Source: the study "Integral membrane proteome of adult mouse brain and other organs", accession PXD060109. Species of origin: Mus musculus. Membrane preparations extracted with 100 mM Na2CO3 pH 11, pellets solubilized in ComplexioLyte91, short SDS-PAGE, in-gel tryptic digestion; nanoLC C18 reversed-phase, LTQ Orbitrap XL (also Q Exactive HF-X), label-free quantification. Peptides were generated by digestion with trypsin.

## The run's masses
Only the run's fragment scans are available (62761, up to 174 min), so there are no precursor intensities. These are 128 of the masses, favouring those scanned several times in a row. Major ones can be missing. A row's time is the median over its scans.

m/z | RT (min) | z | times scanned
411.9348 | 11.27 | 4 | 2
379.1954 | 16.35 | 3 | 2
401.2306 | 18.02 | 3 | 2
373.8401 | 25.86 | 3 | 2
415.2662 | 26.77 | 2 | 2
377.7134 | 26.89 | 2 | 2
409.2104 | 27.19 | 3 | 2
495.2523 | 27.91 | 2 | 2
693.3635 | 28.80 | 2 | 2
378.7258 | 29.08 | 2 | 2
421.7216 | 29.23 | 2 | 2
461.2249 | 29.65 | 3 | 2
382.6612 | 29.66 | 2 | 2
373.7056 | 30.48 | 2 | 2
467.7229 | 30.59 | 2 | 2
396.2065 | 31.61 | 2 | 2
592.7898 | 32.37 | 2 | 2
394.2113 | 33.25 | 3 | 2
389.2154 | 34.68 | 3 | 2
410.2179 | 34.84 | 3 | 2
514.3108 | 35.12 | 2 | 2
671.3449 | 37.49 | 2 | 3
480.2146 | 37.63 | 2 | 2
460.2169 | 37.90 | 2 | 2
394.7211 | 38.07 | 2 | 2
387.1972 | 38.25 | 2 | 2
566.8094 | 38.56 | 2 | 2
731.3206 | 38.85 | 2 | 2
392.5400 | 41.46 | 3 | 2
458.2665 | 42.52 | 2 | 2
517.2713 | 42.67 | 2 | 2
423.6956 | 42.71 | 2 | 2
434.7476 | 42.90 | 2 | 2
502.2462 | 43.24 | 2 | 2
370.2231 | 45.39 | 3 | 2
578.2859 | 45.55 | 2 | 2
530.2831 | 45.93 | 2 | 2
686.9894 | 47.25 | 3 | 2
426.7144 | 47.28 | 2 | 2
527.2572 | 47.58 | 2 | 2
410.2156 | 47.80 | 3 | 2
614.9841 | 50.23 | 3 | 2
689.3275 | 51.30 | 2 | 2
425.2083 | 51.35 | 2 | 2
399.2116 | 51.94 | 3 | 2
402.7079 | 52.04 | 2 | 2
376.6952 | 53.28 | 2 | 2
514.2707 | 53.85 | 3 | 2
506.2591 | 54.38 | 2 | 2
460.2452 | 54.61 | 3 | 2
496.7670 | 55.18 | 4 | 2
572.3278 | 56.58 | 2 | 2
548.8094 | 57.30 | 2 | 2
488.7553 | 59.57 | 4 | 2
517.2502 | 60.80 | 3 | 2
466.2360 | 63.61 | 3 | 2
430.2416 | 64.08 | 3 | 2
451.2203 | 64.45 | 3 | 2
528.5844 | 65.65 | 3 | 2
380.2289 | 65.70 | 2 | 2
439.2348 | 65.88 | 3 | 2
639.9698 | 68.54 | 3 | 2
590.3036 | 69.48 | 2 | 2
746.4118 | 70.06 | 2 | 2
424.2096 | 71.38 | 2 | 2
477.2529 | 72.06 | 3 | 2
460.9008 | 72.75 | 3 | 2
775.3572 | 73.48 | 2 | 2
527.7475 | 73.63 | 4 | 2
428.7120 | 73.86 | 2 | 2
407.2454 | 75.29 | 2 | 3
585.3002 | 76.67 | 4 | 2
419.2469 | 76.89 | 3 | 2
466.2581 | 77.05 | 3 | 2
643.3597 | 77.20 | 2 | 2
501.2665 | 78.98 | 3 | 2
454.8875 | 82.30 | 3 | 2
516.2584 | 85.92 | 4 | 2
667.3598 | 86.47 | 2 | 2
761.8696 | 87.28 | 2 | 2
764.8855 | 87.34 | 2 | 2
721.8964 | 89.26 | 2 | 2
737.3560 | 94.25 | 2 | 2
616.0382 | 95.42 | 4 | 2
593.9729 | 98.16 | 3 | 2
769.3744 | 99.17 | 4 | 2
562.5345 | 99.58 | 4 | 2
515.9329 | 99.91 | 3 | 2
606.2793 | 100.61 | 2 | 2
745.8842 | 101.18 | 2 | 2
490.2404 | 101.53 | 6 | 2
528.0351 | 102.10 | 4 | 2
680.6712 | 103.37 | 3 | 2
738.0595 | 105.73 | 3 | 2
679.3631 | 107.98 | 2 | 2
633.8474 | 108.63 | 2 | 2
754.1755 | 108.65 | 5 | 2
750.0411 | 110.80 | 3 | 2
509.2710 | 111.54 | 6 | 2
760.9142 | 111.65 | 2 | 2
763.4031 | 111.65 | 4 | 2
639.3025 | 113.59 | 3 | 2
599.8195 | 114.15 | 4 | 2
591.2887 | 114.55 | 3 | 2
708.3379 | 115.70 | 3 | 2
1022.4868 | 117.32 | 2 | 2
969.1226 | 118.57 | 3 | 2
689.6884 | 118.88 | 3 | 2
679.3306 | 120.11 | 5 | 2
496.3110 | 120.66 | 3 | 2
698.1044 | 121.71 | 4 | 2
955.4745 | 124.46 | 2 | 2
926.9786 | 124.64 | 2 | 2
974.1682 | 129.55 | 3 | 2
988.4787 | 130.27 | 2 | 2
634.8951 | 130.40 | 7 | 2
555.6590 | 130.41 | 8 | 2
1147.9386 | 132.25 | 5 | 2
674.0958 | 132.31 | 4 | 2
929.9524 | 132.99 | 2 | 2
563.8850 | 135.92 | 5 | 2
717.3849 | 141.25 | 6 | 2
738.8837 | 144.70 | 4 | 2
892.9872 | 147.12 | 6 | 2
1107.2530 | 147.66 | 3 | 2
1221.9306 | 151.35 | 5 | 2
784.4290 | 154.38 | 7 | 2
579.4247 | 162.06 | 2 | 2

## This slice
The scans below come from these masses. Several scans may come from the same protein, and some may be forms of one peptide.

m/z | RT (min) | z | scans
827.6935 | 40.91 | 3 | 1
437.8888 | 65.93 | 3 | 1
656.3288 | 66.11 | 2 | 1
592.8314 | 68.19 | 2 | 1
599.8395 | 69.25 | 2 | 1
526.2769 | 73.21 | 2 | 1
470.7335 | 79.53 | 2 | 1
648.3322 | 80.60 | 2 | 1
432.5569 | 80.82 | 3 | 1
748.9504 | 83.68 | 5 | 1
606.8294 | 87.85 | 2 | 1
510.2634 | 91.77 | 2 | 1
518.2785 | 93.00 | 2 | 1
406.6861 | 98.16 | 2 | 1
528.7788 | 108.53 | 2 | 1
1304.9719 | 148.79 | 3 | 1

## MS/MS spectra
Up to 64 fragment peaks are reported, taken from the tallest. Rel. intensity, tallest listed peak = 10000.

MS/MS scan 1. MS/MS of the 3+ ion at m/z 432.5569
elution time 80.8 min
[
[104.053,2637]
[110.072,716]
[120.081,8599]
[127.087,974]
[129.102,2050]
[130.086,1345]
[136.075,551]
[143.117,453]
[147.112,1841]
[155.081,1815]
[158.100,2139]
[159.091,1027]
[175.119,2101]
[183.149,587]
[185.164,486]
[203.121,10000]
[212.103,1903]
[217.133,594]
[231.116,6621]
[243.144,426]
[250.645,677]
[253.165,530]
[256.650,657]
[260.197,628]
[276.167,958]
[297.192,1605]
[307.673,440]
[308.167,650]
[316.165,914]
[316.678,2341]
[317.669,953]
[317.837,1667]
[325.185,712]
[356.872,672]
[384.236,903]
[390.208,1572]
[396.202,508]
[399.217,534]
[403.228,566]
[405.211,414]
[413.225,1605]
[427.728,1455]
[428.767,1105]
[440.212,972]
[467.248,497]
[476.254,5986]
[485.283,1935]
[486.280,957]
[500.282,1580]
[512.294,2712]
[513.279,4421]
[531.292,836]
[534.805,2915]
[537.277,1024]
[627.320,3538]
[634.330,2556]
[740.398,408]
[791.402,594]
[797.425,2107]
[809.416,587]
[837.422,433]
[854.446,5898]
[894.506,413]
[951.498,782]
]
Peptide call: KSPAFMPFSAGR
Estimated confidence: 90%
Runners-up: none
Peak annotations: 104.053 Imm-M; 120.081 Imm-F; 175.119 y1; 316.165 int(PAF); 317.669 y6 2+; 390.208 y4; 513.279 b5-H2O; 531.292 b5; 537.277 y5; 634.330 y6

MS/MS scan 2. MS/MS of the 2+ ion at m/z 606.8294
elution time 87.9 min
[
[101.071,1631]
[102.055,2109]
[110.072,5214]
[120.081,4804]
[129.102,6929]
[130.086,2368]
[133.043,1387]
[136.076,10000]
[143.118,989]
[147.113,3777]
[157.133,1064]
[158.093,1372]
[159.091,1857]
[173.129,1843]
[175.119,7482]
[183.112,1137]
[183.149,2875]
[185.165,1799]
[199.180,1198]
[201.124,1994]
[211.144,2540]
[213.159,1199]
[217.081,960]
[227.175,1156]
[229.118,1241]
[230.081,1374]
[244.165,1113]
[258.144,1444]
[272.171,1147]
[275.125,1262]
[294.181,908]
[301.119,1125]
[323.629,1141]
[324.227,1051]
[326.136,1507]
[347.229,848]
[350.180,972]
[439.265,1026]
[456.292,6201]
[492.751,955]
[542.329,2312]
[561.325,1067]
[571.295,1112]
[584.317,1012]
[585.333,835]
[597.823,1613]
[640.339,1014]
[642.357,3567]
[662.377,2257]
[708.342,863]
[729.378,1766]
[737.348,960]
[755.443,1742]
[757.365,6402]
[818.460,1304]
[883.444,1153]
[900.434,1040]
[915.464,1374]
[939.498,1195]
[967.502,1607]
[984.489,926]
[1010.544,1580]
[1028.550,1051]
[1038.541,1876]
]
Peptide call: [+27.9949]-RLC[+57.0215]LGEPLAR
Estimated confidence: 85%
Runners-up: none
Peak annotations: 102.055 Imm-E; 133.043 Imm-C(cam); 158.093 y1-NH3; 175.119 y1; 439.265 y4-NH3; 456.292 y4; 571.295 b4; 585.333 y5; 597.823 precursor-H2O 2+; 642.357 y6; 755.443 y7; 757.365 b6; 915.464 y8; 967.502 b8; 1010.544 y9-H2O; 1028.550 y9; 1038.541 b9

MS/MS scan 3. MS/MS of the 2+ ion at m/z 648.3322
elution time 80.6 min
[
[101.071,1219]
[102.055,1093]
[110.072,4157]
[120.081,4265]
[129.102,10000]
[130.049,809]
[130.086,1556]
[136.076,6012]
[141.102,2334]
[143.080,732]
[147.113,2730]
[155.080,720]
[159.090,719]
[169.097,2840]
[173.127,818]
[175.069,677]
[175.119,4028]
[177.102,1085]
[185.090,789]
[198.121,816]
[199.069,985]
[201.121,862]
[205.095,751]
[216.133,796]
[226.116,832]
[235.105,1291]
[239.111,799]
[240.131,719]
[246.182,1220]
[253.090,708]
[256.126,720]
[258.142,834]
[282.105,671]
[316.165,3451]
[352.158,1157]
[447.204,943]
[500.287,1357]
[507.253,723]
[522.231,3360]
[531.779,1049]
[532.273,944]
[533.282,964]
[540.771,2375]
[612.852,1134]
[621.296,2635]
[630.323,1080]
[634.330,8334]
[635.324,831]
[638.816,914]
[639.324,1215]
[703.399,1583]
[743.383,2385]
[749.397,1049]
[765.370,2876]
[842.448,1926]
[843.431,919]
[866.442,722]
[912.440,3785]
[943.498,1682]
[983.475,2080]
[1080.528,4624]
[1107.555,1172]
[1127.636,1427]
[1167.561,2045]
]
Peptide call: KSPAFMPFSAGR
Estimated confidence: 99%
Runners-up: none
Peak annotations: 120.081 Imm-F; 175.119 y1; 198.121 b2-H2O; 216.133 b2; 256.126 int(SPA); 316.165 int(PAF); 447.204 int(PAFM); 540.771 y10 2+; 634.330 y6; 639.324 precursor-H2O 2+; 765.370 y7; 912.440 y8; 983.475 y9; 1080.528 y10; 1167.561 y11

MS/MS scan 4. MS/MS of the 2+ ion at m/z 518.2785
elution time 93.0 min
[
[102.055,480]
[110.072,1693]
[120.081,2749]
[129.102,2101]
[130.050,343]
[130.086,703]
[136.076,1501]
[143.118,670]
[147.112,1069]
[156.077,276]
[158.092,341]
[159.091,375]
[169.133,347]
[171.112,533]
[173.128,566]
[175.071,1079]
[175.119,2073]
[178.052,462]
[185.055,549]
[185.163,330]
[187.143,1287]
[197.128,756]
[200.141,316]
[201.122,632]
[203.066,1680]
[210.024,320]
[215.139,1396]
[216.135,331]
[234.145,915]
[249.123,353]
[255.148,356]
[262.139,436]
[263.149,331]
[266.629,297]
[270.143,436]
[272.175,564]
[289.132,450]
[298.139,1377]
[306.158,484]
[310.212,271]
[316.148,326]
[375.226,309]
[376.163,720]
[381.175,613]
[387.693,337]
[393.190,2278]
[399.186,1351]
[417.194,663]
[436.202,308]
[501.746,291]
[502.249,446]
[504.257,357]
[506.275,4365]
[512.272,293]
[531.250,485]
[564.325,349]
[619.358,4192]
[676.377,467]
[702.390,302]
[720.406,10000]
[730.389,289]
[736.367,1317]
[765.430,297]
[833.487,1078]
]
Peptide call: DSITLISMR
Estimated confidence: 99%
Runners-up: none
Peak annotations: 158.092 y1-NH3; 173.128 int(SI-CO); 175.071 a2; 175.119 y1; 185.055 b2-H2O; 187.143 int(IT-CO); 197.128 int(IT-H2O); 201.122 int(SI); 203.066 b2; 215.139 int(IT); 289.132 y2-NH3; 298.139 b3-H2O; 306.158 y2; 316.148 b3; 376.163 y3-NH3; 393.190 y3; 399.186 b4-H2O; 417.194 b4; 506.275 y4; 512.272 b5-H2O; 619.358 y5; 702.390 y6-H2O; 720.406 y6; 730.389 b7; 833.487 y7

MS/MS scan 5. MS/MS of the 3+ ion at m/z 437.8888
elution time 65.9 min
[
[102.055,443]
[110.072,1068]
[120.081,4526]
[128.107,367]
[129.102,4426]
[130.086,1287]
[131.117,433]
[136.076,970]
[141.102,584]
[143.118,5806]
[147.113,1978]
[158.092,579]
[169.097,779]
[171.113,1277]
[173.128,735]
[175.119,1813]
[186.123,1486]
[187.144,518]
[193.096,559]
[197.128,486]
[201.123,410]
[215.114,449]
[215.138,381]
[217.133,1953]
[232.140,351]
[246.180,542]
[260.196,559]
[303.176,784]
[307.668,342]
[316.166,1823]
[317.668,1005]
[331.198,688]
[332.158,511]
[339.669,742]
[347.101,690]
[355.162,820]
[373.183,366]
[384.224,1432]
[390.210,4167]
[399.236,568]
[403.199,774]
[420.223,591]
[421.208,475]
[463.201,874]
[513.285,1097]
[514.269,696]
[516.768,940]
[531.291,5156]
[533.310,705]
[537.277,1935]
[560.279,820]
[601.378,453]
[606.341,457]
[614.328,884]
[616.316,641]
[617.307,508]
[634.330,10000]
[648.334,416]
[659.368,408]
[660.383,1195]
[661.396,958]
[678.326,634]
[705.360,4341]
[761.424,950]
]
Compared with scan 1, the neutral mass is about 16.00 Da heavier. Recurring here: that scan's b5, y1, y4, y5, y6 and y6 2+.
Peptide call: KSPAFM[+15.9949]PFSAGR
Estimated confidence: 99%
Runners-up: none
Peak annotations: 120.081 Imm-F; 141.102 int(PA-CO); 158.092 y1-NH3; 169.097 int(PA); 175.119 y1; 215.114 y2-NH3; 232.140 y2; 303.176 y3; 316.166 int(PAF); 317.668 y6 2+; 332.158 int(PFS); 339.669 b6 2+; 373.183 y4-NH3; 384.224 b4; 390.210 y4; 403.199 int(SPAF); 463.201 int(PAFM[+15.9949]); 513.285 b5-H2O; 514.269 b5-NH3; 531.291 b5; 537.277 y5; 614.328 b6-CH4SO; 616.316 y6-H2O; 617.307 y6-NH3; 634.330 y6; 678.326 b6

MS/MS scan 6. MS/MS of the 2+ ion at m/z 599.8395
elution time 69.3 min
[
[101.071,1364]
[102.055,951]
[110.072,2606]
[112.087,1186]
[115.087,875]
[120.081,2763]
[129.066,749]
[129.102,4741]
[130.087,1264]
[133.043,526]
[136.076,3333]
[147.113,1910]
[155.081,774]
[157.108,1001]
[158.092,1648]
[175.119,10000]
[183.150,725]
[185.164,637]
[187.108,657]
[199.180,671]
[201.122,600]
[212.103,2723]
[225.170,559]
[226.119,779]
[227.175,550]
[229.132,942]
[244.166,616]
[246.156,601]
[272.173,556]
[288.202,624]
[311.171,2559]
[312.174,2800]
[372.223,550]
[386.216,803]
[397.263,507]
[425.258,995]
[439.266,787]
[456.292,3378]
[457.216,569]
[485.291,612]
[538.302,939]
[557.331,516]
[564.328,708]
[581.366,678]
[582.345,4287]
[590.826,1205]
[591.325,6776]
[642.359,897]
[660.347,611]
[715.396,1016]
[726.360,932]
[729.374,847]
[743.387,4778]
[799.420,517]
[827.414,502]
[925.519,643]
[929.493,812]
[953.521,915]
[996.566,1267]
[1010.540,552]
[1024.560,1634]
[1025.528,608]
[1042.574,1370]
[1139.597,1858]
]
Compared with scan 2, this peptide measures about 13.98 Da lighter. The peaks in common include that scan's y1, y4 and y6. Moved by the same mass: scan 2's b6 to 743.387, b8 to 953.521, b9 to 1024.560.
Peptide call: RLC[+71.0371]LGEPLAR
Estimated confidence: 70%
Runners-up: none
Peak annotations: 102.055 Imm-E; 112.087 Imm-R-NH3; 157.108 y1-H2O; 158.092 y1-NH3; 175.119 y1; 229.132 y2-NH3; 246.156 y2; 439.266 y4-NH3; 456.292 y4; 557.331 b4; 590.826 precursor-H2O 2+; 591.325 precursor-NH3 2+; 642.359 y6; 715.396 a6; 726.360 b6-NH3; 743.387 b6; 929.493 y8; 953.521 b8; 996.566 a9; 1024.560 b9; 1042.574 y9

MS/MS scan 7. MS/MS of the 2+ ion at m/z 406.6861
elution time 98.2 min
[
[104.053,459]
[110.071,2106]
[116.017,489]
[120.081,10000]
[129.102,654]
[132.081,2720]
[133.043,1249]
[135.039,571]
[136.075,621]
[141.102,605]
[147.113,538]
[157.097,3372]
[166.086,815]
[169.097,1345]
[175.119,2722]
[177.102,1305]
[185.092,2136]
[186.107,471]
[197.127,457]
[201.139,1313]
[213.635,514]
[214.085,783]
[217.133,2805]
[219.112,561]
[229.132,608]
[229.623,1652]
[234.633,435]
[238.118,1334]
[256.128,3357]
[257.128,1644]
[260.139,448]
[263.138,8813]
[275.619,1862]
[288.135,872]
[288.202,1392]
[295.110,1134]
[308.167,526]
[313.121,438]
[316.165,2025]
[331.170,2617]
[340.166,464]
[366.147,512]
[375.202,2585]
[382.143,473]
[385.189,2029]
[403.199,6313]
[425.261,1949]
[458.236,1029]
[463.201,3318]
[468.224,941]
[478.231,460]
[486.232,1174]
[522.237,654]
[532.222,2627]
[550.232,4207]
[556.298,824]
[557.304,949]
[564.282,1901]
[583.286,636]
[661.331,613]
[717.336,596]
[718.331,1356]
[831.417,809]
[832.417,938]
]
Peptide call: SPAFM[+15.9949]PF
Estimated confidence: 98%
Runners-up: none
Peak annotations: 104.053 Imm-M; 120.081 Imm-F; 141.102 int(PA-CO); 157.097 a2; 166.086 y1; 169.097 int(PA); 185.092 b2; 219.112 int(AF); 238.118 b3-H2O; 256.128 b3; 263.138 y2; 295.110 int(FM[+15.9949]); 316.165 int(PAF); 366.147 int(AFM[+15.9949]); 375.202 a4; 385.189 b4-H2O; 403.199 b4; 463.201 int(PAFM[+15.9949]); 486.232 b5-CH4SO; 522.237 a5; 532.222 b5-H2O; 550.232 b5; 564.282 y5-CH4SO; 583.286 b6-CH4SO; 661.331 y6-CH4SO

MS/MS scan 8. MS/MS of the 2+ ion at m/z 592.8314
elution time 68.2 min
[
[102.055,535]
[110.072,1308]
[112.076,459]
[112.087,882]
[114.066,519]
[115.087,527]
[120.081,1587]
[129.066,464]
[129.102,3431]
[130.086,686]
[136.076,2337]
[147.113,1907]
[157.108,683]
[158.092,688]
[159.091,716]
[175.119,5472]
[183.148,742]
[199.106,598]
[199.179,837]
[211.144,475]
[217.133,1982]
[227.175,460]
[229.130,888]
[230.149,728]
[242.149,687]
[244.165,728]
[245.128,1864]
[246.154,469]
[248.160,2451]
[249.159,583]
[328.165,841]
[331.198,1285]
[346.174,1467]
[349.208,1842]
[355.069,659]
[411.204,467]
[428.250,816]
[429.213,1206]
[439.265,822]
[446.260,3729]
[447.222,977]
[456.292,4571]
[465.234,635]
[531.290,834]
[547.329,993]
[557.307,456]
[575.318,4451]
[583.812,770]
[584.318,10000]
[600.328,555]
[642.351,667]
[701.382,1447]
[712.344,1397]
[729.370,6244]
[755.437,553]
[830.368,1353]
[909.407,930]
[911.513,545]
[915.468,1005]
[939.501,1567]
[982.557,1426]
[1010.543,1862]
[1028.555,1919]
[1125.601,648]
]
Relative to scan 2, this peptide measures about 28.00 Da lighter. Shared peaks include scan 2's y1, y4, y6, y7, y8 and y9. Moved by the same mass: scan 2's b6 to 729.370, b8 to 939.501, b9 to 1010.543.
Peptide call: RLC[+57.0215]LGEPLAR
Estimated confidence: 99%
Runners-up: none
Peak annotations: 102.055 Imm-E; 112.087 Imm-R-NH3; 157.108 y1-H2O; 158.092 y1-NH3; 175.119 y1; 183.148 int(PL-CO); 211.144 int(PL); 229.130 y2-NH3; 246.154 y2; 439.265 y4-NH3; 456.292 y4; 584.318 precursor-NH3 2+; 600.328 b5; 642.351 y6; 712.344 b6-NH3; 729.370 b6; 755.437 y7; 911.513 a8; 915.468 y8; 939.501 b8; 1010.543 b9; 1028.555 y9

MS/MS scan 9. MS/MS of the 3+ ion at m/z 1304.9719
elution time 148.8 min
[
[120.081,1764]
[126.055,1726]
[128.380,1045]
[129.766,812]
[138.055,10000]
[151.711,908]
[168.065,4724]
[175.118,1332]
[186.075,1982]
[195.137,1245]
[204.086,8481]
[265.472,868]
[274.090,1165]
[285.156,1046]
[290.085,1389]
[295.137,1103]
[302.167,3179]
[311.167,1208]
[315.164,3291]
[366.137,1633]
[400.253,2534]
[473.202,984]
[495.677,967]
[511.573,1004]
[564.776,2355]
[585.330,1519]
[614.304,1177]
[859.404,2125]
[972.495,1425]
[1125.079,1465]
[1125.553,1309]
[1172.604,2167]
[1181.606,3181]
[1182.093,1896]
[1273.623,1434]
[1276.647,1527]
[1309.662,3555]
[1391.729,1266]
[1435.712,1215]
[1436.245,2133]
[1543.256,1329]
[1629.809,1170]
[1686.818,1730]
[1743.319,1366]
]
Peptide call: TGVGINN[+0.9840]GDDVDFFVLLDNVAAEQVHSLLNC[+57.0215]PALER
Estimated confidence: 40%
Runners-up: TGVGINNGDDVDFFVLLDN[+0.9840]VAAEQVHSLLNC[+57.0215]PALER, 25%; TGVGIN[+0.9840]NGDDVDFFVLLDNVAAEQVHSLLNC[+57.0215]PALER, 10%; TGVGINNGDDVDFFVLLDNVAAEQ[+0.9840]VHSLLNC[+57.0215]PALER, 10%
Peak annotations for the leading candidate: 120.081 Imm-F; 175.118 y1; 285.156 int(GIN); 315.164 b4; 585.330 y5; 859.404 y7; 972.495 y8; 1125.079 y20 2+; 1172.604 y10; 1181.606 y21 2+; 1309.662 y11; 1391.729 y12-NH3; 1435.712 y25 2+; 1743.319 y31 2+

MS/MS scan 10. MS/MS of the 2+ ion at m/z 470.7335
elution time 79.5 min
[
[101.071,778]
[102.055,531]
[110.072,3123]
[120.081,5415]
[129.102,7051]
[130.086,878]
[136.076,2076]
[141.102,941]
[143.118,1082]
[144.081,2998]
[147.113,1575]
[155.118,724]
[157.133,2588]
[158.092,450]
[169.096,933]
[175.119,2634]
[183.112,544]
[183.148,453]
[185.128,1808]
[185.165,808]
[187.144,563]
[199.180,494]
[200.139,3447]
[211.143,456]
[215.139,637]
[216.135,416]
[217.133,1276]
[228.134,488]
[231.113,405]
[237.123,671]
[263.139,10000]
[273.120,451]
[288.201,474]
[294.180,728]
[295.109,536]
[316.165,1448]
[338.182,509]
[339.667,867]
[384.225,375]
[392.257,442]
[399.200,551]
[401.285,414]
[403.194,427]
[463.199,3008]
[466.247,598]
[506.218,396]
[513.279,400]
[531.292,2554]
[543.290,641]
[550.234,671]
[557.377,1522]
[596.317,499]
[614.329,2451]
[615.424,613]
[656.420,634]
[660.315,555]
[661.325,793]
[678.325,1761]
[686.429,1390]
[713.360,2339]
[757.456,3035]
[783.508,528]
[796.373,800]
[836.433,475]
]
Relative to scan 7, this peptide measures about 128.09 Da heavier. The peaks in common include that scan's y2. Shifted by that mass: scan 7's b3 to 384.225 (b4 here), b4 to 531.292 (b5 here), b5 to 678.325 (b6 here).
Peptide call: KSPAFM[+15.9949]PF
Estimated confidence: 95%
Runners-up: none
Peak annotations: 120.081 Imm-F; 216.135 b2; 263.139 y2; 316.165 int(PAF); 339.667 b6 2+; 384.225 b4; 403.194 int(SPAF); 463.199 int(PAFM[+15.9949]); 513.279 b5-H2O; 531.292 b5; 614.329 b6-CH4SO; 660.315 b6-H2O; 678.325 b6

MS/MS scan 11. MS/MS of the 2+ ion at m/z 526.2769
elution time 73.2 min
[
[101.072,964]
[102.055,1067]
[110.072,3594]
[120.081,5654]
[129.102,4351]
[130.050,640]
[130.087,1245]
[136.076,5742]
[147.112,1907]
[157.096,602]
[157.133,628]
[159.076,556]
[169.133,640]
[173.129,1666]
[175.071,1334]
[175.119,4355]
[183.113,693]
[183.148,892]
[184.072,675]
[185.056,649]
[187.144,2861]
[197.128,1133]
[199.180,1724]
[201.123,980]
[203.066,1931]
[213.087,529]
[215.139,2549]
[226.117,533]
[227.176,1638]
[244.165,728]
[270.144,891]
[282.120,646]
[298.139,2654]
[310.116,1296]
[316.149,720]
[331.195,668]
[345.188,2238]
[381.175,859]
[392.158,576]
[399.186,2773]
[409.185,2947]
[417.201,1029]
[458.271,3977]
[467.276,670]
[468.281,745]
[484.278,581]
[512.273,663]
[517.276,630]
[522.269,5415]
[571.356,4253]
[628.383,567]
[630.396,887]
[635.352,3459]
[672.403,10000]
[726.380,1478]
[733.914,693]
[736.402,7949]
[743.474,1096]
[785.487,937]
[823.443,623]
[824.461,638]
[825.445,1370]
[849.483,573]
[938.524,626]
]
Compared with scan 4, this peptide measures about 16.00 Da heavier. The peaks in common include that scan's b2, b3, b4 and y1. Moved by the same mass: scan 4's y3 to 409.185, y4 to 522.269, y5 to 635.352, y6 to 736.402, y7 to 849.483.
Peptide call: DSITLISM[+15.9949]R
Estimated confidence: 99%
Runners-up: none
Peak annotations: 175.071 a2; 175.119 y1; 185.056 b2-H2O; 203.066 b2; 298.139 b3-H2O; 316.149 b3; 345.188 y3-CH4SO; 392.158 y3-NH3; 399.186 b4-H2O; 409.185 y3; 417.201 b4; 458.271 y4-CH4SO; 512.273 b5-H2O; 517.276 precursor-H2O 2+; 522.269 y4; 571.356 y5-CH4SO; 635.352 y5; 672.403 y6-CH4SO; 736.402 y6; 785.487 y7-CH4SO; 849.483 y7

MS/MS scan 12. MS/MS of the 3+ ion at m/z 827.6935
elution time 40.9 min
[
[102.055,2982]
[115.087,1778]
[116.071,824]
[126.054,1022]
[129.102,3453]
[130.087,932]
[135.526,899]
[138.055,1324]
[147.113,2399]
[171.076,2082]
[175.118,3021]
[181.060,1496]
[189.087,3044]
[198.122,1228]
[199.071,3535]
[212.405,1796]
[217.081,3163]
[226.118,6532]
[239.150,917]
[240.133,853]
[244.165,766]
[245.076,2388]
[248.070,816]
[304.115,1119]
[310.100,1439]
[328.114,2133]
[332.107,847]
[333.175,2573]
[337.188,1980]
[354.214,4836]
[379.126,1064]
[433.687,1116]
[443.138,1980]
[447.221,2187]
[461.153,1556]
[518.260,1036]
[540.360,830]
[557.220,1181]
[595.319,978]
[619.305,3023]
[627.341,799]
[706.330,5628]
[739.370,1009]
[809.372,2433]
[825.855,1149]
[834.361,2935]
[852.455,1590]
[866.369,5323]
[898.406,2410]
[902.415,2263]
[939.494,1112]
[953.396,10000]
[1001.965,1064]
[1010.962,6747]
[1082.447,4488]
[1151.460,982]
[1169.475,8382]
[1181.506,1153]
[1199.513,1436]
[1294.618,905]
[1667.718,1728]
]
Peptide call: ESEDPQKPGSSGLSESC[+57.0215]STANGEK
Estimated confidence: 99%
Runners-up: none
Peak annotations: 102.055 a1; 129.102 y1-H2O; 130.087 y1-NH3; 147.113 y1; 189.087 a2; 198.122 int(PQ-CO); 199.071 b2-H2O; 217.081 b2; 226.118 int(PQ); 245.076 int(ED); 248.070 int(SC[+57.0215]); 304.115 int(SES); 328.114 b3-H2O; 332.107 int(SED); 333.175 y3; 354.214 int(PQK); 433.687 y8 2+; 443.138 b4-H2O; 447.221 y4; 461.153 b4; 518.260 y5; 595.319 int(PQKPGS); 619.305 y6; 706.330 y7; 825.855 y17-NH3 2+; 834.361 y17 2+; 866.369 y8; 898.406 y18 2+; 953.396 y9; 1001.965 y20-H2O 2+; 1010.962 y20 2+; 1082.447 y10; 1151.460 y11-H2O; 1169.475 y11; 1181.506 b12-H2O; 1199.513 b12; 1667.718 y17

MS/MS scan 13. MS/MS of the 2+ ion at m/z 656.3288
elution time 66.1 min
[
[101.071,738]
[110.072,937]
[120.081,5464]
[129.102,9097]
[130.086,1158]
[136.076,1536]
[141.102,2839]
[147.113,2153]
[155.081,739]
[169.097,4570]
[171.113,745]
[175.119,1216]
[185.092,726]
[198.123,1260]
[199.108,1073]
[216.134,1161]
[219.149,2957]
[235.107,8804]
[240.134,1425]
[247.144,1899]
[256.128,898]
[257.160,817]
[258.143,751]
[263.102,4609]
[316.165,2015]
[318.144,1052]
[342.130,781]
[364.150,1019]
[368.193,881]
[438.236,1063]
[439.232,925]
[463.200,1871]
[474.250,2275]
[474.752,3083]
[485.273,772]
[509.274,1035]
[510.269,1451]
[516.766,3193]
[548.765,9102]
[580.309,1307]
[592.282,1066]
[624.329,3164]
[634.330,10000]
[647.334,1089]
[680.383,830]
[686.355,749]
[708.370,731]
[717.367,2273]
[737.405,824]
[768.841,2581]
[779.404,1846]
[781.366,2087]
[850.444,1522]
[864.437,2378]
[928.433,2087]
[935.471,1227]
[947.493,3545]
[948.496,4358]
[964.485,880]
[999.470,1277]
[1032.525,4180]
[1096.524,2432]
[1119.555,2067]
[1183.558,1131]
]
Against scan 3, the neutral mass is about 15.99 Da heavier. The peaks in common include that scan's b2, y1 and y6. Shifted by that mass, divided by the ion's charge: that scan's y7 to 781.366, y8 to 928.433, y9 to 999.470, y10 to 1096.524, y10 2+ to 548.765.
Peptide call: KSPAFM[+15.9949]PFSAGR
Estimated confidence: 99%
Runners-up: none
Peak annotations: 120.081 Imm-F; 175.119 y1; 198.123 b2-H2O; 199.108 b2-NH3; 216.134 b2; 256.128 int(SPA); 316.165 int(PAF); 463.200 int(PAFM[+15.9949]); 516.766 y10-CH4SO 2+; 548.765 y10 2+; 592.282 y11 2+; 624.329 precursor-CH4SO 2+; 634.330 y6; 717.367 y7-CH4SO; 781.366 y7; 864.437 y8-CH4SO; 928.433 y8; 935.471 y9-CH4SO; 999.470 y9; 1032.525 y10-CH4SO; 1096.524 y10; 1119.555 y11-CH4SO; 1183.558 y11

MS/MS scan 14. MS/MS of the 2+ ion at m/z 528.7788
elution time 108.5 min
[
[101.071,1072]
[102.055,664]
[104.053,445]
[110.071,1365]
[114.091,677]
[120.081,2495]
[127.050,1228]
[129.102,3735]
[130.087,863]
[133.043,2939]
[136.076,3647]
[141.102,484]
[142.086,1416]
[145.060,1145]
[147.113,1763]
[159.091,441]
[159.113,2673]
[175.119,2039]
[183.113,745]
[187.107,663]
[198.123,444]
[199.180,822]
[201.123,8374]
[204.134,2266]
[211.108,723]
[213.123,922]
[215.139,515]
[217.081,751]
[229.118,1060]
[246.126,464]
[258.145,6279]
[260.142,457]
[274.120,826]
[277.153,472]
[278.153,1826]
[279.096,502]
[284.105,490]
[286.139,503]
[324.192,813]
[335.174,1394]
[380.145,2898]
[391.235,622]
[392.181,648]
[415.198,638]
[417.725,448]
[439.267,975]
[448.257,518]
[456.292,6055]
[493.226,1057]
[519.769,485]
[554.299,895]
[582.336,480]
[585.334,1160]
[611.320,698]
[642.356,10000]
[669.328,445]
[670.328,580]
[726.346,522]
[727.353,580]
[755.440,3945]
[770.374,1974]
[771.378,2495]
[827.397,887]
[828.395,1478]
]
Relative to scan 2, the neutral mass is about 156.10 Da lighter. Recurring here: scan 2's y1, y4, y5, y6 and y7. Shifted by that mass: that scan's b4 to 415.198 (b3 here).
Peptide call: [+27.9949]-LC[+57.0215]LGEPLAR
Estimated confidence: 90%
Runners-up: none
Peak annotations: 102.055 Imm-E; 114.091 a1; 133.043 Imm-C(cam); 142.086 b1; 175.119 y1; 274.120 a2; 284.105 b2-H2O; 415.198 b3; 439.267 y4-NH3; 456.292 y4; 519.769 precursor-H2O 2+; 585.334 y5; 642.356 y6; 755.440 y7

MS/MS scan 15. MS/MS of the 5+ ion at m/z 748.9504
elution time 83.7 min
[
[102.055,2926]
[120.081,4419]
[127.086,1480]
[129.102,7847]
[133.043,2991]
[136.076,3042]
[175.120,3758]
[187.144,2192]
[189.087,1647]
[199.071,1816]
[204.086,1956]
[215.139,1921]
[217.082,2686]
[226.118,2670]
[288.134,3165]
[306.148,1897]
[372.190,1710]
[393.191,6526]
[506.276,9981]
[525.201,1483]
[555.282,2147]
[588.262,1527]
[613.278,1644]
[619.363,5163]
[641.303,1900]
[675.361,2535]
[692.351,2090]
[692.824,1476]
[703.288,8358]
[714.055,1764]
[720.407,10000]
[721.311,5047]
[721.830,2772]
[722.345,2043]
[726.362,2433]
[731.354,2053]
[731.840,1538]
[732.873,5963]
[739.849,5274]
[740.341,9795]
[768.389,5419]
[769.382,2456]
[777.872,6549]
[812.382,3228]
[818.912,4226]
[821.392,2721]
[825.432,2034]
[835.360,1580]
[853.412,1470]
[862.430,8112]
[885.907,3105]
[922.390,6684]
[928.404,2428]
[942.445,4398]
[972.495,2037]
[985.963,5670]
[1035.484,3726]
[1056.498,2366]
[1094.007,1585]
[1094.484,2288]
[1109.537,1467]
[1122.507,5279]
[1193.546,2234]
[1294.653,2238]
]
Against scan 4, this peptide measures about 2705.17 Da heavier. The peaks in common include that scan's y1, y3, y4, y5 and y6.
Peptide call: NKESEDPQKPGSSGLSESC[+57.0215]STAN[+0.9840]GEKDSITLISMR
Estimated confidence: 95%
Runners-up: none
Peak annotations: 102.055 Imm-E; 133.043 Imm-C(cam); 175.120 y1; 187.144 int(IT-CO); 189.087 int(ST); 199.071 int(ES-H2O); 215.139 int(IT); 217.082 int(ES); 226.118 b2-NH3; 372.190 b3; 393.191 y3; 506.276 y4; 588.262 b5; 619.363 y5; 675.361 y12 2+; 692.824 b13 2+; 703.288 b6; 720.407 y6; 732.873 y13 2+; 768.389 y14 2+; 777.872 b15 2+; 812.382 b16-H2O 2+; 818.912 y15 2+; 821.392 b16 2+; 853.412 y16-H2O 2+; 862.430 y16 2+; 885.907 b17 2+; 928.404 b8; 942.445 y17 2+; 985.963 y18 2+; 1056.498 b9; 1094.007 y20 2+; 1094.484 b21-H2O 2+; 1193.546 b11-NH3

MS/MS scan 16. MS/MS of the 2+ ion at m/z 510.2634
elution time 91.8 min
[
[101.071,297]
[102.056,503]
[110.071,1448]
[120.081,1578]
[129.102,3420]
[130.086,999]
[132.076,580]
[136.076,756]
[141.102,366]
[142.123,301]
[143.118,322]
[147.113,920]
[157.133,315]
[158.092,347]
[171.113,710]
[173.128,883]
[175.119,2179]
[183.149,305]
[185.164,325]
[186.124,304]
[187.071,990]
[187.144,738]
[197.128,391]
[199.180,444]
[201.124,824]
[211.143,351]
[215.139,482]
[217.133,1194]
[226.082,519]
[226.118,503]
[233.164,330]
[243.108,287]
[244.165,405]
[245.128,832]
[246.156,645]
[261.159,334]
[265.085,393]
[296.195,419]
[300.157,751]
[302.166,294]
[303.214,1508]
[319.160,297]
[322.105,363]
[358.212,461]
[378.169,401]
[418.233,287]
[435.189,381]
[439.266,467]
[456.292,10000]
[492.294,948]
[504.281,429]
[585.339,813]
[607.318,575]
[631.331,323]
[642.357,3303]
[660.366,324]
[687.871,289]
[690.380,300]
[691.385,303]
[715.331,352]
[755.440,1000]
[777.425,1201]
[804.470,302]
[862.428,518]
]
Compared with scan 14, this peptide measures about 37.03 Da lighter. The peaks in common include that scan's y1, y4, y5, y6 and y7. Moved by the same mass: scan 14's b3 to 378.169.
Peptide call: LC[+47.9847]LGEPLAR
Estimated confidence: 90%
Runners-up: none
Peak annotations: 102.056 Imm-E; 158.092 y1-NH3; 175.119 y1; 246.156 y2; 265.085 b2; 300.157 int(LGE); 322.105 int(C[+47.9847]LG); 378.169 b3; 435.189 b4; 439.266 y4-NH3; 456.292 y4; 585.339 y5; 642.357 y6; 755.440 y7

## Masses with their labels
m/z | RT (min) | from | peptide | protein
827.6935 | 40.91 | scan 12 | ESEDPQKPGSSGLSESC[+57.0215]STANGEK | Ecscr
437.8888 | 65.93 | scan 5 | KSPAFM[+15.9949]PFSAGR | Cyp2f2
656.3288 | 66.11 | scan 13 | KSPAFM[+15.9949]PFSAGR | Cyp2f2
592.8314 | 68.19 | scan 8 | RLC[+57.0215]LGEPLAR | Cyp2f2
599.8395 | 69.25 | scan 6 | RLC[+71.0371]LGEPLAR (uncertain) | Cyp2f2, if the peptide is right
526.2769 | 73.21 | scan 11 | DSITLISM[+15.9949]R | Ecscr
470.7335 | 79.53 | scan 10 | KSPAFM[+15.9949]PF | Cyp2f2
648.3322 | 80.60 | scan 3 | KSPAFMPFSAGR | Cyp2f2
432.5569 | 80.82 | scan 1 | KSPAFMPFSAGR | Cyp2f2
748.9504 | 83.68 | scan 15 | NKESEDPQKPGSSGLSESC[+57.0215]STAN[+0.9840]GEKDSITLISMR | Ecscr
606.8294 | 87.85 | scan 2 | [+27.9949]-RLC[+57.0215]LGEPLAR | Cyp2f2
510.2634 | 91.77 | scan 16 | LC[+47.9847]LGEPLAR | Cyp2f2
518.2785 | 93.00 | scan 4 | DSITLISMR | Ecscr
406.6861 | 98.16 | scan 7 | SPAFM[+15.9949]PF | Cyp2f2
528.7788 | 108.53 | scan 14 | [+27.9949]-LC[+57.0215]LGEPLAR | Cyp2f2
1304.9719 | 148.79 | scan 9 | TGVGINN[+0.9840]GDDVDFFVLLDNVAAEQVHSLLNC[+57.0215]PALER (site uncertain) | Acp6

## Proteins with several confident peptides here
- Scans 1, 2, 3, 5, 7, 8, 10, 13, 14 and 16: 5 peptides of Cytochrome P450 2F2 (Cyp2f2, P33267). These scans cover residues 422-443 of its 491 residues. Scan 6 may belong here too.
- Scans 4, 11, 12 and 15: 3 peptides of Endothelial cell-specific chemotaxis regulator (Ecscr, Q3TZW0). These scans cover residues 163-197 of its 214 residues.